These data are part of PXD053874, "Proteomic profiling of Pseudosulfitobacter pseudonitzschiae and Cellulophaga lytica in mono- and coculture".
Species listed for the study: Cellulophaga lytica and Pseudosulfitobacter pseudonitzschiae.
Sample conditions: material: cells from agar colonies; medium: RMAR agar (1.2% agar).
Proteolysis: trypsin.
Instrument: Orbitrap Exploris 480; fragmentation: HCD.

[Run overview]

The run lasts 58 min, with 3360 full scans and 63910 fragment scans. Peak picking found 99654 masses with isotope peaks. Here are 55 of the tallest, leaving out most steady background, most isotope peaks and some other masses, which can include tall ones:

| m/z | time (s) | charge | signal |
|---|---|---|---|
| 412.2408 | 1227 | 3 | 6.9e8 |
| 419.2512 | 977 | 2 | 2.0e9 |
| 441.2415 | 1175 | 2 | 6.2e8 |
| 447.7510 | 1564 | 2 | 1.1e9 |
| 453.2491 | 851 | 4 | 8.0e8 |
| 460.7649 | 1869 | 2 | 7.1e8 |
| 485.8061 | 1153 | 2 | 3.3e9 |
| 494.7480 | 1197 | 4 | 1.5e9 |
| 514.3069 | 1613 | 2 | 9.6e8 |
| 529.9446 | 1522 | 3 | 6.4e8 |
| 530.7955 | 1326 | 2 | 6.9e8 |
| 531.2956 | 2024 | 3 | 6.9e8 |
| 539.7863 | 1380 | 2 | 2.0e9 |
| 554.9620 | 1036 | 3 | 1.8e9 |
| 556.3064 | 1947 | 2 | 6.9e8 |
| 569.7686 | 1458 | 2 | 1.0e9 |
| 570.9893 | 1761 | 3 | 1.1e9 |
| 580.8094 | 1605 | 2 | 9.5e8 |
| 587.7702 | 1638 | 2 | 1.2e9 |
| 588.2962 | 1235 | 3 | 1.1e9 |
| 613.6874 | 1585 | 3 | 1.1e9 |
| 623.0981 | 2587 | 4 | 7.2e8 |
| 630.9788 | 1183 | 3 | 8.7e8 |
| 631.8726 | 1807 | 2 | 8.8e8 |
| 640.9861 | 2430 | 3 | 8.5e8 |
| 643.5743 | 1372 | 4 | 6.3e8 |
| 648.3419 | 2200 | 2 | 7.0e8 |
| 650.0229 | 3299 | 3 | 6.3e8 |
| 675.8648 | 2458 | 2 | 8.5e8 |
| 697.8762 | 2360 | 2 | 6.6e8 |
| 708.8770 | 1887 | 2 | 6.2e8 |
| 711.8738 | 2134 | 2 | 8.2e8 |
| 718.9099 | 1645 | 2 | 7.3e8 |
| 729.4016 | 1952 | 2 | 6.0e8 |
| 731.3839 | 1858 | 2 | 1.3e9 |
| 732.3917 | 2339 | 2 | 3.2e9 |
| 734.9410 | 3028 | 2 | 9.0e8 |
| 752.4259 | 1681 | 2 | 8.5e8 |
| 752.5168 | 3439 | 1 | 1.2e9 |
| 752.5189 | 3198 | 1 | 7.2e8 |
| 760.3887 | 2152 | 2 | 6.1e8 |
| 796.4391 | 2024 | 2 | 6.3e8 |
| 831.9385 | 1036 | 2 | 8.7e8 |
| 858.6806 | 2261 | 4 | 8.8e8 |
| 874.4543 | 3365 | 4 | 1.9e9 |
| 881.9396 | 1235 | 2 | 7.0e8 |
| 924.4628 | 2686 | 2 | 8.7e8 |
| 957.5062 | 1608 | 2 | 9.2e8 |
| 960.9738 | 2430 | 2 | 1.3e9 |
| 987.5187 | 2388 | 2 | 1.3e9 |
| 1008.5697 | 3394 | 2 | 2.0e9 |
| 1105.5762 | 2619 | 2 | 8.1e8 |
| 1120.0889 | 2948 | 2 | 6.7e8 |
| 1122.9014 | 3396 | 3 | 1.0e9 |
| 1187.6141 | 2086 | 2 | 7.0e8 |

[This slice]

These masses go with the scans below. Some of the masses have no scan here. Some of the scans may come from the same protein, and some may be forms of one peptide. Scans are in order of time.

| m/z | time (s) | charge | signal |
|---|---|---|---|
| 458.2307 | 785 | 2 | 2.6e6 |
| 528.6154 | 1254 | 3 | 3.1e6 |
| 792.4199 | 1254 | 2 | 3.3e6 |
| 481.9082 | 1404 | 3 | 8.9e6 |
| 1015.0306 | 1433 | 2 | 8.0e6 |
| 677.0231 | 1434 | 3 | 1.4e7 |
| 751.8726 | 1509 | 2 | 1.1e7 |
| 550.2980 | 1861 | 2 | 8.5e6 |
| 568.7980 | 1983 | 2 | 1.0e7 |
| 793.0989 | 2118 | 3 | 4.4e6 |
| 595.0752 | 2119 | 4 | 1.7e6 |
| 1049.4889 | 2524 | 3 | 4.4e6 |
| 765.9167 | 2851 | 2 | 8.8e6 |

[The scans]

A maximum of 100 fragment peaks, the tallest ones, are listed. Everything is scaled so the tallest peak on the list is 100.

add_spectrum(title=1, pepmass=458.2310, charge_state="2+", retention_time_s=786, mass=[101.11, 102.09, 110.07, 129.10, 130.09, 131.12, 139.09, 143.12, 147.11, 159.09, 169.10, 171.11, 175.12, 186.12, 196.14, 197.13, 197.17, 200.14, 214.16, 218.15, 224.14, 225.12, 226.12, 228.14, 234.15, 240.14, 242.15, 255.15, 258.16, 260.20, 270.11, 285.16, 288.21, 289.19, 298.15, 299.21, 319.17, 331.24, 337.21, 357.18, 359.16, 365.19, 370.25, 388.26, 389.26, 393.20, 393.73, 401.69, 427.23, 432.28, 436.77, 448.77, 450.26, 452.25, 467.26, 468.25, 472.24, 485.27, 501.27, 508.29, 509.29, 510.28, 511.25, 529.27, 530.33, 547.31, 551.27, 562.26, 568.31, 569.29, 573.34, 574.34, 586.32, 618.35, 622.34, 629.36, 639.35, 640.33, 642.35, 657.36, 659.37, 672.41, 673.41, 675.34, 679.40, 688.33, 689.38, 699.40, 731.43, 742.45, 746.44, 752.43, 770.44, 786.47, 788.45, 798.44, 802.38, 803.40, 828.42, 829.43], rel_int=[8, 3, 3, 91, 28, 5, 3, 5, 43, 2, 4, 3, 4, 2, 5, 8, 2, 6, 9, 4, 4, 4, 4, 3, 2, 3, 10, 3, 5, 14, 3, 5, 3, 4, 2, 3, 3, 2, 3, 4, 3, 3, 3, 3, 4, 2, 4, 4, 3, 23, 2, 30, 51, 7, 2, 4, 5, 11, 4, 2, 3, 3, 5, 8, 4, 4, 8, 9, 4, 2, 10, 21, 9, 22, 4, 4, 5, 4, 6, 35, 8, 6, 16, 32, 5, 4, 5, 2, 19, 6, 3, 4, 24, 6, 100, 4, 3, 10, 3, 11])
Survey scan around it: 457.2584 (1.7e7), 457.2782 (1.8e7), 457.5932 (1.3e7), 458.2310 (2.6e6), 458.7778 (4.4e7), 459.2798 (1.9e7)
Proposed sequence: INHWMSK
Certainty: 90%
Protein: Fumarate reductase/succinate dehydrogenase flavoprotein domain protein (Celly_1790, F0RBX9)
Fragment ions: 101.11 (Imm-K), 110.07 (Imm-H), 129.10 (y1-H2O), 130.09 (y1-NH3), 147.11 (y1), 159.09 (Imm-W), 200.14 (a2), 228.14 (b2), 234.15 (y2), 365.19 (b3), 401.69 (y6 2+), 551.27 (b4), 688.33 (y5)
Likely co-fragmented peptide: KGLADTALK (2+, m/z 458.78): 186.12 (b2), 260.20 (y2), 299.21 (b3), 331.24 (y3), 370.25 (b4), 432.28 (y4), 485.27 (b5), 547.31 (y5), 586.32 (b6), 618.35 (y6), 657.36 (b7), 731.43 (y7), 770.44 (b8), 788.45 (y8)

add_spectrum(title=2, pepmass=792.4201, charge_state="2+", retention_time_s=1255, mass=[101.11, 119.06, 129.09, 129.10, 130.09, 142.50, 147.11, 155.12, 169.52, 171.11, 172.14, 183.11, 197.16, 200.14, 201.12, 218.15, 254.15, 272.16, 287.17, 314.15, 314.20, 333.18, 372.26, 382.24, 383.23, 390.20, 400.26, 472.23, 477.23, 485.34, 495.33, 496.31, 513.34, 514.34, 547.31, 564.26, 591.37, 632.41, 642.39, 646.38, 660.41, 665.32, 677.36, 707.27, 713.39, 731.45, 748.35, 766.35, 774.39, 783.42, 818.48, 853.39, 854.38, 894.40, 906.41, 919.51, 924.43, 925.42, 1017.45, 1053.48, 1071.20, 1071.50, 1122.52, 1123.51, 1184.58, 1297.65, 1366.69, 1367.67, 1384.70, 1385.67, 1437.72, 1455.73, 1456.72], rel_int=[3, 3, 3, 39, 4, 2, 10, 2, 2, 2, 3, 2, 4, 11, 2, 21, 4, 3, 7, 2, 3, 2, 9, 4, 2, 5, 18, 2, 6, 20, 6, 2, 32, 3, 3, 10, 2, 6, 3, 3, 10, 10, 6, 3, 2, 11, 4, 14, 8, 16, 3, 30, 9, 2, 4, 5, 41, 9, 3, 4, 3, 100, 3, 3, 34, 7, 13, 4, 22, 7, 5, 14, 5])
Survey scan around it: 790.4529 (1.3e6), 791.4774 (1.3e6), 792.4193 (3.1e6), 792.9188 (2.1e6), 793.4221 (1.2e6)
Proposed sequence: KASLIFASTTSSGDAK
Certainty: 99%
Protein: Fumarate reductase/succinate dehydrogenase flavoprotein domain protein (Celly_1790, F0RBX9)
Fragment ions: 101.11 (a1), 129.10 (y1-H2O), 130.09 (y1-NH3), 147.11 (y1), 172.14 (a2), 183.11 (b2-NH3), 200.14 (b2), 201.12 (y2-NH3), 218.15 (y2), 272.16 (internal ASL), 287.17 (b3), 333.18 (y3), 372.26 (a4), 382.24 (b4-H2O), 383.23 (b4-NH3), 390.20 (y4), 400.26 (b4), 477.23 (y5), 485.34 (a5), 495.33 (b5-H2O), 496.31 (b5-NH3), 513.34 (b5), 564.26 (y6), 642.39 (b6-H2O), 660.41 (b6), 665.32 (y7), 731.45 (b7), 748.35 (y8-H2O), 766.35 (y8), 783.42 (p-H2O 2+), 818.48 (b8), 853.39 (y9), 906.41 (y10-H2O), 919.51 (b9), 924.43 (y10), 1053.48 (y11-H2O), 1071.50 (y11), 1184.58 (y12), 1297.65 (y13), 1366.69 (b14), 1367.67 (y14-NH3), 1384.70 (y14), 1437.72 (b15), 1455.73 (y15)

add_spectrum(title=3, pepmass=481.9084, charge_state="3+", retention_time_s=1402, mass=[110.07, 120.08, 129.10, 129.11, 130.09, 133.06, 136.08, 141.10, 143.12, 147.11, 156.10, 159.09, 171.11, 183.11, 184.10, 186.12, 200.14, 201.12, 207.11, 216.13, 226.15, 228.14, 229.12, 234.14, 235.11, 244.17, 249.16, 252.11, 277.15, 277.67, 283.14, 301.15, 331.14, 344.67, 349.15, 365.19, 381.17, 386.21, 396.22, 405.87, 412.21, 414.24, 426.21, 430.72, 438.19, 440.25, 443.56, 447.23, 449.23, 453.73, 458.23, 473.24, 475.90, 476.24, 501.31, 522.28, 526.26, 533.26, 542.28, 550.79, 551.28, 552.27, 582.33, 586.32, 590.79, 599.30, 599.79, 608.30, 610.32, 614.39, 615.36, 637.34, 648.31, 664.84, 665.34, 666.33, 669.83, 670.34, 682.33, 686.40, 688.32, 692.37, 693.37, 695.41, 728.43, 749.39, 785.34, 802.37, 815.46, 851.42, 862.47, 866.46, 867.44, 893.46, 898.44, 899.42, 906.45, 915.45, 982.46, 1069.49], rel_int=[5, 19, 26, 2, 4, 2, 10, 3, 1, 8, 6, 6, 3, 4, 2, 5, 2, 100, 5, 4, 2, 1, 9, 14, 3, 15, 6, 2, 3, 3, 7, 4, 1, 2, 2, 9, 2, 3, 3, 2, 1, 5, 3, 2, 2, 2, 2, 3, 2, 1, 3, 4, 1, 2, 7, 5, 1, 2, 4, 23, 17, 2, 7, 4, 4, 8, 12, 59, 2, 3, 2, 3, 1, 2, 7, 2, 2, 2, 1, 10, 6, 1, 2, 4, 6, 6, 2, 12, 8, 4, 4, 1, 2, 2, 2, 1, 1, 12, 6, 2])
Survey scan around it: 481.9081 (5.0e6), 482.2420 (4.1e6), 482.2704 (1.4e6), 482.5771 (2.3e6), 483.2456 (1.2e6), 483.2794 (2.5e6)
Relative to scan 1, this peptide measures about 528.26 Da heavier. The peaks in common include scan 1's y1, y2 and y5. Shifted by that mass: scan 1's b3 to 893.46 (b8 here).
Proposed sequence: DIDGKINHWMSK
Certainty: 99%
Protein: Fumarate reductase/succinate dehydrogenase flavoprotein domain protein (Celly_1790, F0RBX9)
Fragment ions: 110.07 (Imm-H), 129.10 (y1-H2O), 130.09 (y1-NH3), 147.11 (y1), 159.09 (Imm-W), 186.12 (internal GK), 200.14 (internal IN-CO), 201.12 (a2), 216.13 (y2-H2O), 228.14 (internal IN), 229.12 (b2), 234.14 (y2), 252.11 (internal NH), 301.15 (internal DGK), 344.67 (y5 2+), 365.19 (y3), 405.87 (y10 3+), 414.24 (internal IDGK), 438.19 (internal NHW), 443.56 (y11 3+), 447.23 (b8 2+), 449.23 (y7-H2O 2+), 458.23 (y7 2+), 475.90 (p-H2O 3+), 476.24 (p-H2O 3+ isotope), 522.28 (y8 2+), 542.28 (y9-NH3 2+), 550.79 (y9 2+), 551.28 (internal INHW), 599.30 (y10-H2O 2+), 599.79 (y10-NH3 2+), 608.30 (y10 2+), 664.84 (y11 2+), 688.32 (y5), 785.34 (y6-NH3), 802.37 (y6), 893.46 (b8), 915.45 (y7)
Likely co-fragmented peptide: FSNIGSLPK (2+, m/z 481.77): 235.11 (b2), 244.17 (y2), 349.15 (b3), 501.31 (y5), 614.39 (y6), 728.43 (y7), 815.46 (y8)

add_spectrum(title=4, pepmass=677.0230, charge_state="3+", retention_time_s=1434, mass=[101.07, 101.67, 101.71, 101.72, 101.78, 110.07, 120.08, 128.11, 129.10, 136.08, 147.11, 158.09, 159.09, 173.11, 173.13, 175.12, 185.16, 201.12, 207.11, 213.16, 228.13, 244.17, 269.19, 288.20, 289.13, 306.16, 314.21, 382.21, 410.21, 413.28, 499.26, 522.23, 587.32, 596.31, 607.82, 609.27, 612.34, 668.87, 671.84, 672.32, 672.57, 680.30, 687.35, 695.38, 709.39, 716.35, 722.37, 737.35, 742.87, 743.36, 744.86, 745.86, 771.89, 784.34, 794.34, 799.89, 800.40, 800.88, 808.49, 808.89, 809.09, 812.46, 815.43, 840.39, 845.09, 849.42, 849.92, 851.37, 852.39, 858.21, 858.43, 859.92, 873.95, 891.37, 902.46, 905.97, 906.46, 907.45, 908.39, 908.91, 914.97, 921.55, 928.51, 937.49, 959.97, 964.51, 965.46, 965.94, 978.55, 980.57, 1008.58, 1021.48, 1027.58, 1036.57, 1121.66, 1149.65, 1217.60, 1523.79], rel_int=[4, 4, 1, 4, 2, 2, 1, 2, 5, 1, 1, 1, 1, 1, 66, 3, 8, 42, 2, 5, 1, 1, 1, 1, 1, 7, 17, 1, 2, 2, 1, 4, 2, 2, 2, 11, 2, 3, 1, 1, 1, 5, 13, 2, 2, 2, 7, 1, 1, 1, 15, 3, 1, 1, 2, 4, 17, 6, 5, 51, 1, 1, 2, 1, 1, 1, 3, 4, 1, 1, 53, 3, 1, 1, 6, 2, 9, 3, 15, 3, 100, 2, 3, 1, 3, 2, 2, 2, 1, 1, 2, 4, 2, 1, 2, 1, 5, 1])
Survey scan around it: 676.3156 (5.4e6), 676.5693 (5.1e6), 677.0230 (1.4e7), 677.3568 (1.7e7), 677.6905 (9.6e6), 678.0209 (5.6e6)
Proposed sequence: TVLVQDRPVLGGNASSEMR
Certainty: 99%
Protein: Fumarate reductase/succinate dehydrogenase flavoprotein domain protein (Celly_1790, F0RBX9)
Fragment ions: 101.07 (Imm-Q), 158.09 (y1-NH3), 173.13 (a2), 175.12 (y1), 185.16 (internal VL-CO), 201.12 (b2), 213.16 (internal VL), 228.13 (internal VQ), 289.13 (y2-NH3), 306.16 (y2), 314.21 (b3), 413.28 (b4), 499.26 (internal VQDR), 522.23 (y4), 609.27 (y5), 680.30 (y6), 687.35 (y13 2+), 744.86 (y14 2+), 794.34 (y7), 799.89 (y15-H2O 2+), 808.89 (y15 2+), 812.46 (b7), 849.42 (y16-H2O 2+), 849.92 (y16-NH3 2+), 851.37 (y8), 858.43 (y16 2+), 891.37 (y9-NH3), 905.97 (y17-H2O 2+), 906.46 (y17-NH3 2+), 908.39 (y9), 914.97 (y17 2+), 964.51 (y18 2+), 1008.58 (b9), 1021.48 (y10), 1121.66 (b10), 1217.60 (y12)
Likely co-fragmented peptide: QAQVIVEPSDIR (2+, m/z 677.87): 288.20 (y2), 587.32 (y5), 716.35 (y6), 815.43 (y7), 928.51 (y8), 1027.58 (y9)

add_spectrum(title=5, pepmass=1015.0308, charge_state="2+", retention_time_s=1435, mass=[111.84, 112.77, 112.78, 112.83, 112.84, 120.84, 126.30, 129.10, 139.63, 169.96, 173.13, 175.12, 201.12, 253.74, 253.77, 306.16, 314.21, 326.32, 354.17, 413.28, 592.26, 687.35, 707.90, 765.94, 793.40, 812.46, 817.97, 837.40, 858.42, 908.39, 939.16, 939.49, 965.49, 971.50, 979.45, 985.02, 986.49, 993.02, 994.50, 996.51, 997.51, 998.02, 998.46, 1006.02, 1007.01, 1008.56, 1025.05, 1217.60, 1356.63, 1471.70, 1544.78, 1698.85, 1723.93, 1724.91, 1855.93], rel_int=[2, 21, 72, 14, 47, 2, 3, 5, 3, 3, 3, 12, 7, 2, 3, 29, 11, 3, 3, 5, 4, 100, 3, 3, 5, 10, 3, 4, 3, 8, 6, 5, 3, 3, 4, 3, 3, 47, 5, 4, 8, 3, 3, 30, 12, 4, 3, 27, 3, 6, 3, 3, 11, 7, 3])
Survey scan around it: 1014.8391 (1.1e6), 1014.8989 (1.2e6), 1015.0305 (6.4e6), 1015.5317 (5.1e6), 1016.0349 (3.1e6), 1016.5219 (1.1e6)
The same neutral mass as scan 4, at another charge and at about the same time. Shared peaks include scan 4's b3, b4, b7, y1, y2, y9, y12 and y13 2+.
Proposed sequence: TVLVQDRPVLGGNASSEMR
Certainty: 90%
Protein: Fumarate reductase/succinate dehydrogenase flavoprotein domain protein (Celly_1790, F0RBX9)
Fragment ions: 173.13 (a2), 175.12 (y1), 201.12 (b2), 306.16 (y2), 314.21 (b3), 413.28 (b4), 687.35 (y13 2+), 812.46 (b7), 908.39 (y9), 1006.02 (p-H2O 2+), 1217.60 (y12), 1471.70 (y14-NH3)

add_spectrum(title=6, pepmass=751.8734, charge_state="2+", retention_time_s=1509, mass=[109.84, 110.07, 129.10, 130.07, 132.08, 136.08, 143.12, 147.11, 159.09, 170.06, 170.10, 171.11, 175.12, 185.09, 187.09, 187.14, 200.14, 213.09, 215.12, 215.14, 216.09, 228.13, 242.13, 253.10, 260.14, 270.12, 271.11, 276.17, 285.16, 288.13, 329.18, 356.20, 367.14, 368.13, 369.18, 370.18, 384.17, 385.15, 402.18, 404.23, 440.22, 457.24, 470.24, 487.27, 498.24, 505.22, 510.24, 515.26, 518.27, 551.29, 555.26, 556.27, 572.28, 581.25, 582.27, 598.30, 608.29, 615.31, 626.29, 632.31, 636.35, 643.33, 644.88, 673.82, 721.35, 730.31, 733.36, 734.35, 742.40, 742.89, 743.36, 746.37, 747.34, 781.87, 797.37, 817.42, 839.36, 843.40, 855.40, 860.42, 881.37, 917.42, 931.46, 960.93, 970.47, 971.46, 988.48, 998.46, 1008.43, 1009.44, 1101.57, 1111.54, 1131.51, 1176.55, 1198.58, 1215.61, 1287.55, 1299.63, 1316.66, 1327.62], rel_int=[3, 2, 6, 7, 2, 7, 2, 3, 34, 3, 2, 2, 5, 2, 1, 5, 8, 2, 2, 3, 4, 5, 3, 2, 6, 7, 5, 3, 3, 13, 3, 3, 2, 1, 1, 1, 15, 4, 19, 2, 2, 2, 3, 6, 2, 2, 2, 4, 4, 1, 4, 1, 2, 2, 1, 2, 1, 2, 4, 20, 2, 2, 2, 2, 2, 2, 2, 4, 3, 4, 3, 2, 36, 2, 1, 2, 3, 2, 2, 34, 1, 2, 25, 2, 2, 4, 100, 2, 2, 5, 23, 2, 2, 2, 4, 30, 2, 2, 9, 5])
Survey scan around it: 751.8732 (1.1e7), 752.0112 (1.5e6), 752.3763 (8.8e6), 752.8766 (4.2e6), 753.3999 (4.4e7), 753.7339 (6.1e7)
Proposed sequence: WTNLGAIDNNQTR
Certainty: 99%
Protein: Fumarate reductase/succinate dehydrogenase flavoprotein domain protein (Celly_1790, F0RBX9)
Fragment ions: 143.12 (internal LG-CO), 159.09 (Imm-W), 171.11 (internal LG), 175.12 (y1), 200.14 (internal NL-CO), 228.13 (internal NL), 260.14 (a2), 270.12 (b2-H2O), 276.17 (y2), 285.16 (internal NLG), 288.13 (b2), 329.18 (internal TNL), 384.17 (b3-H2O), 385.15 (b3-NH3), 402.18 (b3), 404.23 (y3), 487.27 (a4), 498.24 (b4-NH3), 515.26 (b4), 518.27 (y4), 551.29 (y10 2+), 555.26 (b5-NH3), 572.28 (b5), 626.29 (b6-NH3), 632.31 (y5), 730.31 (y6-NH3), 743.36 (p-NH3 2+), 747.34 (y6), 843.40 (y7-NH3), 860.42 (y7), 931.46 (y8), 970.47 (y9-H2O), 971.46 (y9-NH3), 988.48 (y9), 1101.57 (y10), 1198.58 (y11-NH3), 1215.61 (y11), 1299.63 (y12-NH3), 1316.66 (y12)

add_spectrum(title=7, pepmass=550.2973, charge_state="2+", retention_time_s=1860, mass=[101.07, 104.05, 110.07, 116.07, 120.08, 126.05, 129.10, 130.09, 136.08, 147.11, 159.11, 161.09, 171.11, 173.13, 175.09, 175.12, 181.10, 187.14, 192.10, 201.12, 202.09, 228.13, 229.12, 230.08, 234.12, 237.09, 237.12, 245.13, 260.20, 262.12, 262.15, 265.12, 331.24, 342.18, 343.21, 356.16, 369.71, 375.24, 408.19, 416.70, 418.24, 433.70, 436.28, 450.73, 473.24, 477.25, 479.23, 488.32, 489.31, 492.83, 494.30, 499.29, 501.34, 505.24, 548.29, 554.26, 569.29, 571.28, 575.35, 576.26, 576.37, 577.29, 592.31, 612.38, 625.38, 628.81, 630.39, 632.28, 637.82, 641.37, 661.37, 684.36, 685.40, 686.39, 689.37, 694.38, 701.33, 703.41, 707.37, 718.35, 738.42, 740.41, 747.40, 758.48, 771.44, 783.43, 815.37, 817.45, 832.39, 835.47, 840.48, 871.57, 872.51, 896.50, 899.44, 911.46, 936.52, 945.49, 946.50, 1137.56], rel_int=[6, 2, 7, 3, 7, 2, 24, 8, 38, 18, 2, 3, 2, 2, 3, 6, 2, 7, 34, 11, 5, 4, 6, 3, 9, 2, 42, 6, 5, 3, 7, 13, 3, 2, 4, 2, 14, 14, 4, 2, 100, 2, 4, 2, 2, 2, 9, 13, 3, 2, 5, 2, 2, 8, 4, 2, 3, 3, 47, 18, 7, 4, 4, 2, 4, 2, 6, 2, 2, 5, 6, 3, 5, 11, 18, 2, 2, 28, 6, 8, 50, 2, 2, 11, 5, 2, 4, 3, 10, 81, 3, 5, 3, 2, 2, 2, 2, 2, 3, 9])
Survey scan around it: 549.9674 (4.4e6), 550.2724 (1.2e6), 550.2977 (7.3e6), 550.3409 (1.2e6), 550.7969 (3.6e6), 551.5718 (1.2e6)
Proposed sequence: YTPPFYAIK
Certainty: 99%
Protein: Fumarate reductase/succinate dehydrogenase flavoprotein domain protein (Celly_1790, F0RBX9)
Fragment ions: 120.08 (Imm-F), 129.10 (y1-H2O), 130.09 (y1-NH3), 136.08 (Imm-Y), 147.11 (y1), 237.12 (a2), 260.20 (y2), 265.12 (b2), 331.24 (y3), 342.18 (internal PPF), 369.71 (y6 2+), 408.19 (internal PFY), 418.24 (y7 2+), 479.23 (internal PFYA), 505.24 (internal PPFY), 592.31 (internal PFYAI), 641.37 (y5), 689.37 (internal PPFYAI), 738.42 (y6), 835.47 (y7), 936.52 (y8)
Likely co-fragmented peptide: DLIKEVAALK (2+, m/z 550.34): 229.12 (b2), 501.34 (y5), 630.39 (y6), 758.48 (y7), 840.48 (b8)

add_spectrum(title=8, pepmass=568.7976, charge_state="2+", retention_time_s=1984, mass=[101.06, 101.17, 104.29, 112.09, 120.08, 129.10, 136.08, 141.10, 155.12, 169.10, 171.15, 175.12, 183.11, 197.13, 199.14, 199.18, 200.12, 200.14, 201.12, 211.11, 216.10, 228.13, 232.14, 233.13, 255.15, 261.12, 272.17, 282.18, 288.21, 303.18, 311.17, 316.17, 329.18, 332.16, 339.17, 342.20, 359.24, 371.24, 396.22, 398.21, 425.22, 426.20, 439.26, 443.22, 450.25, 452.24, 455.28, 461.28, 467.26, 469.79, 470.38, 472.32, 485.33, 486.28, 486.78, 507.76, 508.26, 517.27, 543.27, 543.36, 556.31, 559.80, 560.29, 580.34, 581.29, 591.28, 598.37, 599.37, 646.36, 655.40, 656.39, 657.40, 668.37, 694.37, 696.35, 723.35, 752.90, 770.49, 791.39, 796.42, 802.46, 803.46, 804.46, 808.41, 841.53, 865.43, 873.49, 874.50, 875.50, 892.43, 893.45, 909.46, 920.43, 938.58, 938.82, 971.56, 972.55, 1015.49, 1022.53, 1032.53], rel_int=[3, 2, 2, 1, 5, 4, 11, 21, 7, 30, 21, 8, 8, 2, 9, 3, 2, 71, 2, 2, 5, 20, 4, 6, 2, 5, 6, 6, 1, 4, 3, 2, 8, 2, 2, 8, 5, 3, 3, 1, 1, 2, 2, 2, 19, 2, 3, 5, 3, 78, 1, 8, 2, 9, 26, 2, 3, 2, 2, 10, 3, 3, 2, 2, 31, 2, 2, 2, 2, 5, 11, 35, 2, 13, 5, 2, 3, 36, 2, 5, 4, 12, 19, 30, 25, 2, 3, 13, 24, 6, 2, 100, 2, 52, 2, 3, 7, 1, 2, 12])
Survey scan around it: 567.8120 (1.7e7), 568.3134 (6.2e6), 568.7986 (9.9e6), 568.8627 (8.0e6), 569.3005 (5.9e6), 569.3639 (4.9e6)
Proposed sequence: NITNLMFAGR
Certainty: 99%
Protein: Fumarate reductase/succinate dehydrogenase flavoprotein domain protein (Celly_1790, F0RBX9)
Fragment ions: 112.09 (Imm-R-NH3), 120.08 (Imm-F), 175.12 (y1), 200.14 (a2), 211.11 (b2-NH3), 228.13 (b2), 232.14 (y2), 303.18 (y3), 311.17 (b3-H2O), 329.18 (b3), 425.22 (b4-H2O), 426.20 (b4-NH3), 443.22 (b4), 450.25 (y4), 556.31 (b5), 559.80 (p-H2O 2+), 560.29 (p-NH3 2+), 581.29 (y5), 694.37 (y6), 791.39 (y7-NH3), 808.41 (y7), 892.43 (y8-NH3), 909.46 (y8)
Likely co-fragmented peptide: VVPALNAIALR (2+, m/z 568.86): 199.14 (b2), 359.24 (y3), 472.32 (y4), 543.36 (y5), 657.40 (y6), 770.49 (y7), 841.53 (y8), 938.58 (y9)

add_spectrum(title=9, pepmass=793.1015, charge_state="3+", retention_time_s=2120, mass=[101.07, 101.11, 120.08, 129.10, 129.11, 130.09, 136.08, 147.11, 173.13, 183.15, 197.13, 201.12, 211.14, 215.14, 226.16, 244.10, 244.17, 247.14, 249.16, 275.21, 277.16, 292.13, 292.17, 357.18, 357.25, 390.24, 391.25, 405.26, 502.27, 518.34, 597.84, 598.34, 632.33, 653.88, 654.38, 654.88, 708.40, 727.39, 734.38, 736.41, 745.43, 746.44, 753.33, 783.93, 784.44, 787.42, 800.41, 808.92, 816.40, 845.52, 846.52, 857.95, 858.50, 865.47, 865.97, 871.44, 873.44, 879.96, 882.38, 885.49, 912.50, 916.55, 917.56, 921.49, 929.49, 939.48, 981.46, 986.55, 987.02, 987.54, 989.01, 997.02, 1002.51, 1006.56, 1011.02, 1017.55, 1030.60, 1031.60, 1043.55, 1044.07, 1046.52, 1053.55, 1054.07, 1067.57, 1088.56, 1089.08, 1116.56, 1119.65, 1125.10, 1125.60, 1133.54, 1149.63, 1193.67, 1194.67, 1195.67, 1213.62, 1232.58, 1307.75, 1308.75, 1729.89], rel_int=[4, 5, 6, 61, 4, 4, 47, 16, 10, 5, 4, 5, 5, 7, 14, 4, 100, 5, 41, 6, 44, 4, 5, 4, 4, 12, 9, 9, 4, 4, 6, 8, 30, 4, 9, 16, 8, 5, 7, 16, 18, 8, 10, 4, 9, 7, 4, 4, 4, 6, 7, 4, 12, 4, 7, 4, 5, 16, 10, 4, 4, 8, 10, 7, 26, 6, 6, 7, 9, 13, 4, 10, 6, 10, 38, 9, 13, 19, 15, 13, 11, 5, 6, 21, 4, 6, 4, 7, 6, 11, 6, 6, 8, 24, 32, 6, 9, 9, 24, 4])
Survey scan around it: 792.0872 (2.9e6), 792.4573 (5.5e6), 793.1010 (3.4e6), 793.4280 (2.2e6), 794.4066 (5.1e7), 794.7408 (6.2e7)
Proposed sequence: KYINELQEQLLRDDVYIPK
Certainty: 99%
Protein: Fumarate reductase/succinate dehydrogenase flavoprotein domain protein (Celly_1790, F0RBX9)
Fragment ions: 101.07 (Imm-Q), 101.11 (a1), 129.10 (y1-H2O), 129.11 (Imm-R), 130.09 (y1-NH3), 136.08 (Imm-Y), 147.11 (y1), 226.16 (y2-H2O), 244.17 (y2), 292.17 (b2), 357.18 (internal INE), 357.25 (y3), 405.26 (b3), 502.27 (b4-NH3), 787.42 (p-NH3 3+), 800.41 (y13-NH3 2+), 865.47 (y14 2+), 865.97 (y14 2+ isotope), 871.44 (b14-NH3 2+), 879.96 (b14 2+), 921.49 (y15-NH3 2+), 929.49 (b15 2+), 987.02 (y16 2+), 987.54 (y8-H2O), 1002.51 (b16-NH3 2+), 1011.02 (b16 2+), 1043.55 (y17 2+), 1067.57 (b17 2+), 1116.56 (y18-NH3 2+), 1125.10 (y18 2+), 1125.60 (y18 2+ isotope)

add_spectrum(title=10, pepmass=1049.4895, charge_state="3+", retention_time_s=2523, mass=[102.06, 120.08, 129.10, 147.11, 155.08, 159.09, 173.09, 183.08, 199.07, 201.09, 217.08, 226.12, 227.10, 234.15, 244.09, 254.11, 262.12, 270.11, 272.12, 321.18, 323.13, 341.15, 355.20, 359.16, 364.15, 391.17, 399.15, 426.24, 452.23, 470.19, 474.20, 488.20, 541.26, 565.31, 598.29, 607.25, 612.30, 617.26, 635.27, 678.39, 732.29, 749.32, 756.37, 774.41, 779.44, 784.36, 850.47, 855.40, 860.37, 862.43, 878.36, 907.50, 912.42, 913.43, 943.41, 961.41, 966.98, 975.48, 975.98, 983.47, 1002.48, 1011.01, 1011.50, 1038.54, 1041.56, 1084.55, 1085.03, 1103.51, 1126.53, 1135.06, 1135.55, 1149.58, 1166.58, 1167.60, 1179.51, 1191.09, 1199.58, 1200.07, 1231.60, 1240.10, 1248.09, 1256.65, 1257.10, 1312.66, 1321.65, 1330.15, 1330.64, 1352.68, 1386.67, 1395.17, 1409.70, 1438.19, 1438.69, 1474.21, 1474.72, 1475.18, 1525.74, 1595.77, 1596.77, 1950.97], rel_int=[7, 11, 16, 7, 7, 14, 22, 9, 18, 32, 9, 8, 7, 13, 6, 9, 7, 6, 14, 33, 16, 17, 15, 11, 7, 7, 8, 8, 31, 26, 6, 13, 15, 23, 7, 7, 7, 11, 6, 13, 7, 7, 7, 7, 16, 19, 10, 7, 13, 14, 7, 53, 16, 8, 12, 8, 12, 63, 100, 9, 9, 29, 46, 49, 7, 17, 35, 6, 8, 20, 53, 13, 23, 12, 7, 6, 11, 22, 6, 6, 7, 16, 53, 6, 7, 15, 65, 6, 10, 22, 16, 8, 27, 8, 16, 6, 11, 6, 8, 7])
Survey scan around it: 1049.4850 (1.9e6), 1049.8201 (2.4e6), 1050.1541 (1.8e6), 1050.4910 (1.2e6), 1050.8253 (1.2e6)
Proposed sequence: EAASEFNETFAPEKADGWQMGATLLMSSK
Certainty: 99%
Protein: Fumarate reductase/succinate dehydrogenase flavoprotein domain protein (Celly_1790, F0RBX9)
Fragment ions: 102.06 (a1), 120.08 (Imm-F), 129.10 (y1-H2O), 147.11 (y1), 159.09 (Imm-W), 173.09 (a2), 183.08 (b2-H2O), 199.07 (internal SE-H2O), 201.09 (b2), 217.08 (internal SE), 227.10 (internal PE), 234.15 (y2), 244.09 (internal NE), 254.11 (b3-H2O), 262.12 (internal FN), 272.12 (b3), 321.18 (y3), 341.15 (b4-H2O), 355.20 (internal PEK), 359.16 (b4), 364.15 (internal SEF), 391.17 (internal EFN), 426.24 (internal APEK), 470.19 (b5-H2O), 488.20 (b5), 541.26 (internal PEKAD), 565.31 (y5), 598.29 (internal PEKADG), 617.26 (b6-H2O), 635.27 (b6), 678.39 (y6), 732.29 (b7-NH3), 749.32 (b7), 779.44 (y7), 850.47 (y8), 862.43 (y16 2+), 878.36 (b8), 907.50 (y9), 961.41 (b9-H2O), 966.98 (y18-NH3 2+), 975.48 (y18 2+), 975.98 (y18 2+ isotope), 1002.48 (y19-NH3 2+), 1011.01 (y19 2+), 1011.50 (y19 2+ isotope), 1038.54 (y10), 1084.55 (y20 2+), 1126.53 (y21-NH3 2+), 1135.06 (y21 2+), 1149.58 (y11-NH3), 1166.58 (y11), 1179.51 (b11-H2O), 1191.09 (y22-NH3 2+), 1199.58 (y22 2+), 1248.09 (y23-NH3 2+), 1321.65 (y24-NH3 2+), 1330.15 (y24 2+), 1352.68 (y12), 1409.70 (y13), 1438.19 (y26 2+), 1595.77 (y15), 1596.77 (y15 isotope)

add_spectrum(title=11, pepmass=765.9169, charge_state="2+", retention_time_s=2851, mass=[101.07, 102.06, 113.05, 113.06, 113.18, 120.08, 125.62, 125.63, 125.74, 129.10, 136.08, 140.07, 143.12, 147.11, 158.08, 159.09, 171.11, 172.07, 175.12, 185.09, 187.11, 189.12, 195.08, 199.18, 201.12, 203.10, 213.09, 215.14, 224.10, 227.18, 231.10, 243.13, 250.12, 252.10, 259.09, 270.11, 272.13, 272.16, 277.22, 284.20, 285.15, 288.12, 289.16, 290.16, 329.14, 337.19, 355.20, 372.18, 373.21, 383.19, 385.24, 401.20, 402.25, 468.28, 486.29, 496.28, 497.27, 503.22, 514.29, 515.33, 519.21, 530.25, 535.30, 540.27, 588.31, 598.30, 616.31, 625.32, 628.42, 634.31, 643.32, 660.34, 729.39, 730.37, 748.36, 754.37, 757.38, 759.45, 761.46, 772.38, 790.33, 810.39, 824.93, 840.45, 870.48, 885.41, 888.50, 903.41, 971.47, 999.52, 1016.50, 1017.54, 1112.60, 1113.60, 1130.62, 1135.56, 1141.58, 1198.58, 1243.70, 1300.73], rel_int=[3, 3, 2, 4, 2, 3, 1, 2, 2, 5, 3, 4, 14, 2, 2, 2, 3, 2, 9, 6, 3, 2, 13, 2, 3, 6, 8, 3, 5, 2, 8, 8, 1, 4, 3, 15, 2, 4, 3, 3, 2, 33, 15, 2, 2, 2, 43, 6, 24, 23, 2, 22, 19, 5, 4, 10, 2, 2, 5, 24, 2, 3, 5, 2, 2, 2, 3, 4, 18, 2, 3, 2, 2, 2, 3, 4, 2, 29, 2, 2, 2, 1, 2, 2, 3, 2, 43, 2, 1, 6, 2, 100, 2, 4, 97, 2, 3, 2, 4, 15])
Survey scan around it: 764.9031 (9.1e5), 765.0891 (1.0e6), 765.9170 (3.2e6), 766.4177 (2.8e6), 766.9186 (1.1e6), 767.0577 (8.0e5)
Proposed sequence: ETGIIEEMLLLNR
Certainty: 99%
Protein: Fumarate reductase/succinate dehydrogenase flavoprotein domain protein (Celly_1790, F0RBX9)
Fragment ions: 102.06 (a1), 143.12 (internal GI-CO), 171.11 (internal GI), 175.12 (y1), 199.18 (internal II-CO), 203.10 (a2), 213.09 (b2-H2O), 215.14 (internal IE-CO), 227.18 (internal II), 231.10 (b2), 243.13 (internal IE), 259.09 (internal EE), 270.11 (b3-H2O), 272.13 (y2-NH3), 272.16 (internal TGI), 284.20 (internal GII), 288.12 (b3), 289.16 (y2), 372.18 (internal IEE), 373.21 (a4), 383.19 (b4-H2O), 401.20 (b4), 402.25 (y3), 486.29 (a5), 496.28 (b5-H2O), 503.22 (internal IEEM), 514.29 (b5), 515.33 (y4), 625.32 (b6-H2O), 628.42 (y5), 643.32 (b6), 754.37 (b7-H2O), 759.45 (y6), 772.38 (b7), 870.48 (y7-H2O), 885.41 (b8-H2O), 888.50 (y7), 903.41 (b8), 999.52 (y8-H2O), 1016.50 (b9), 1017.54 (y8), 1112.60 (y9-H2O), 1113.60 (y9-NH3), 1130.62 (y9), 1243.70 (y10), 1300.73 (y11)

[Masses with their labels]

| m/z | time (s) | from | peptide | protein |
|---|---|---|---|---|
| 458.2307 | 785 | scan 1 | INHWMSK | Fumarate reductase/succinate dehydrogenase flavoprotein domain protein (F0RBX9) |
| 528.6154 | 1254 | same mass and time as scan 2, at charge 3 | KASLIFASTTSSGDAK | Fumarate reductase/succinate dehydrogenase flavoprotein domain protein (F0RBX9) |
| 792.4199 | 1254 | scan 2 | KASLIFASTTSSGDAK | Fumarate reductase/succinate dehydrogenase flavoprotein domain protein (F0RBX9) |
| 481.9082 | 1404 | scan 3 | DIDGKINHWMSK | Fumarate reductase/succinate dehydrogenase flavoprotein domain protein (F0RBX9) |
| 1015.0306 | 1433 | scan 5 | TVLVQDRPVLGGNASSEMR | Fumarate reductase/succinate dehydrogenase flavoprotein domain protein (F0RBX9) |
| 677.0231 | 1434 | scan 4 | TVLVQDRPVLGGNASSEMR | Fumarate reductase/succinate dehydrogenase flavoprotein domain protein (F0RBX9) |
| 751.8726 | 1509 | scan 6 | WTNLGAIDNNQTR | Fumarate reductase/succinate dehydrogenase flavoprotein domain protein (F0RBX9) |
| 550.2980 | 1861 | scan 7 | YTPPFYAIK | Fumarate reductase/succinate dehydrogenase flavoprotein domain protein (F0RBX9) |
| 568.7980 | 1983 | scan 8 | NITNLMFAGR | Fumarate reductase/succinate dehydrogenase flavoprotein domain protein (F0RBX9) |
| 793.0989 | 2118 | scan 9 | KYINELQEQLLRDDVYIPK | Fumarate reductase/succinate dehydrogenase flavoprotein domain protein (F0RBX9) |
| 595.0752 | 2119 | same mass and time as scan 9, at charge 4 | KYINELQEQLLRDDVYIPK | Fumarate reductase/succinate dehydrogenase flavoprotein domain protein (F0RBX9) |
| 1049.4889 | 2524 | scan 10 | EAASEFNETFAPEKADGWQMGATLLMSSK | Fumarate reductase/succinate dehydrogenase flavoprotein domain protein (F0RBX9) |
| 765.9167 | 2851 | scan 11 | ETGIIEEMLLLNR | Fumarate reductase/succinate dehydrogenase flavoprotein domain protein (F0RBX9) |

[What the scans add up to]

- Scans 1, 2, 3, 4, 5, 6, 7, 8, 9, 10 and 11: 10 peptides of Fumarate reductase/succinate dehydrogenase flavoprotein domain protein (Celly_1790, F0RBX9). These scans cover residues 86-104, 121-133, 219-247, 255-263, 409-418, 463-481, 493-508, 517-528 and 593-605 of its 641 residues.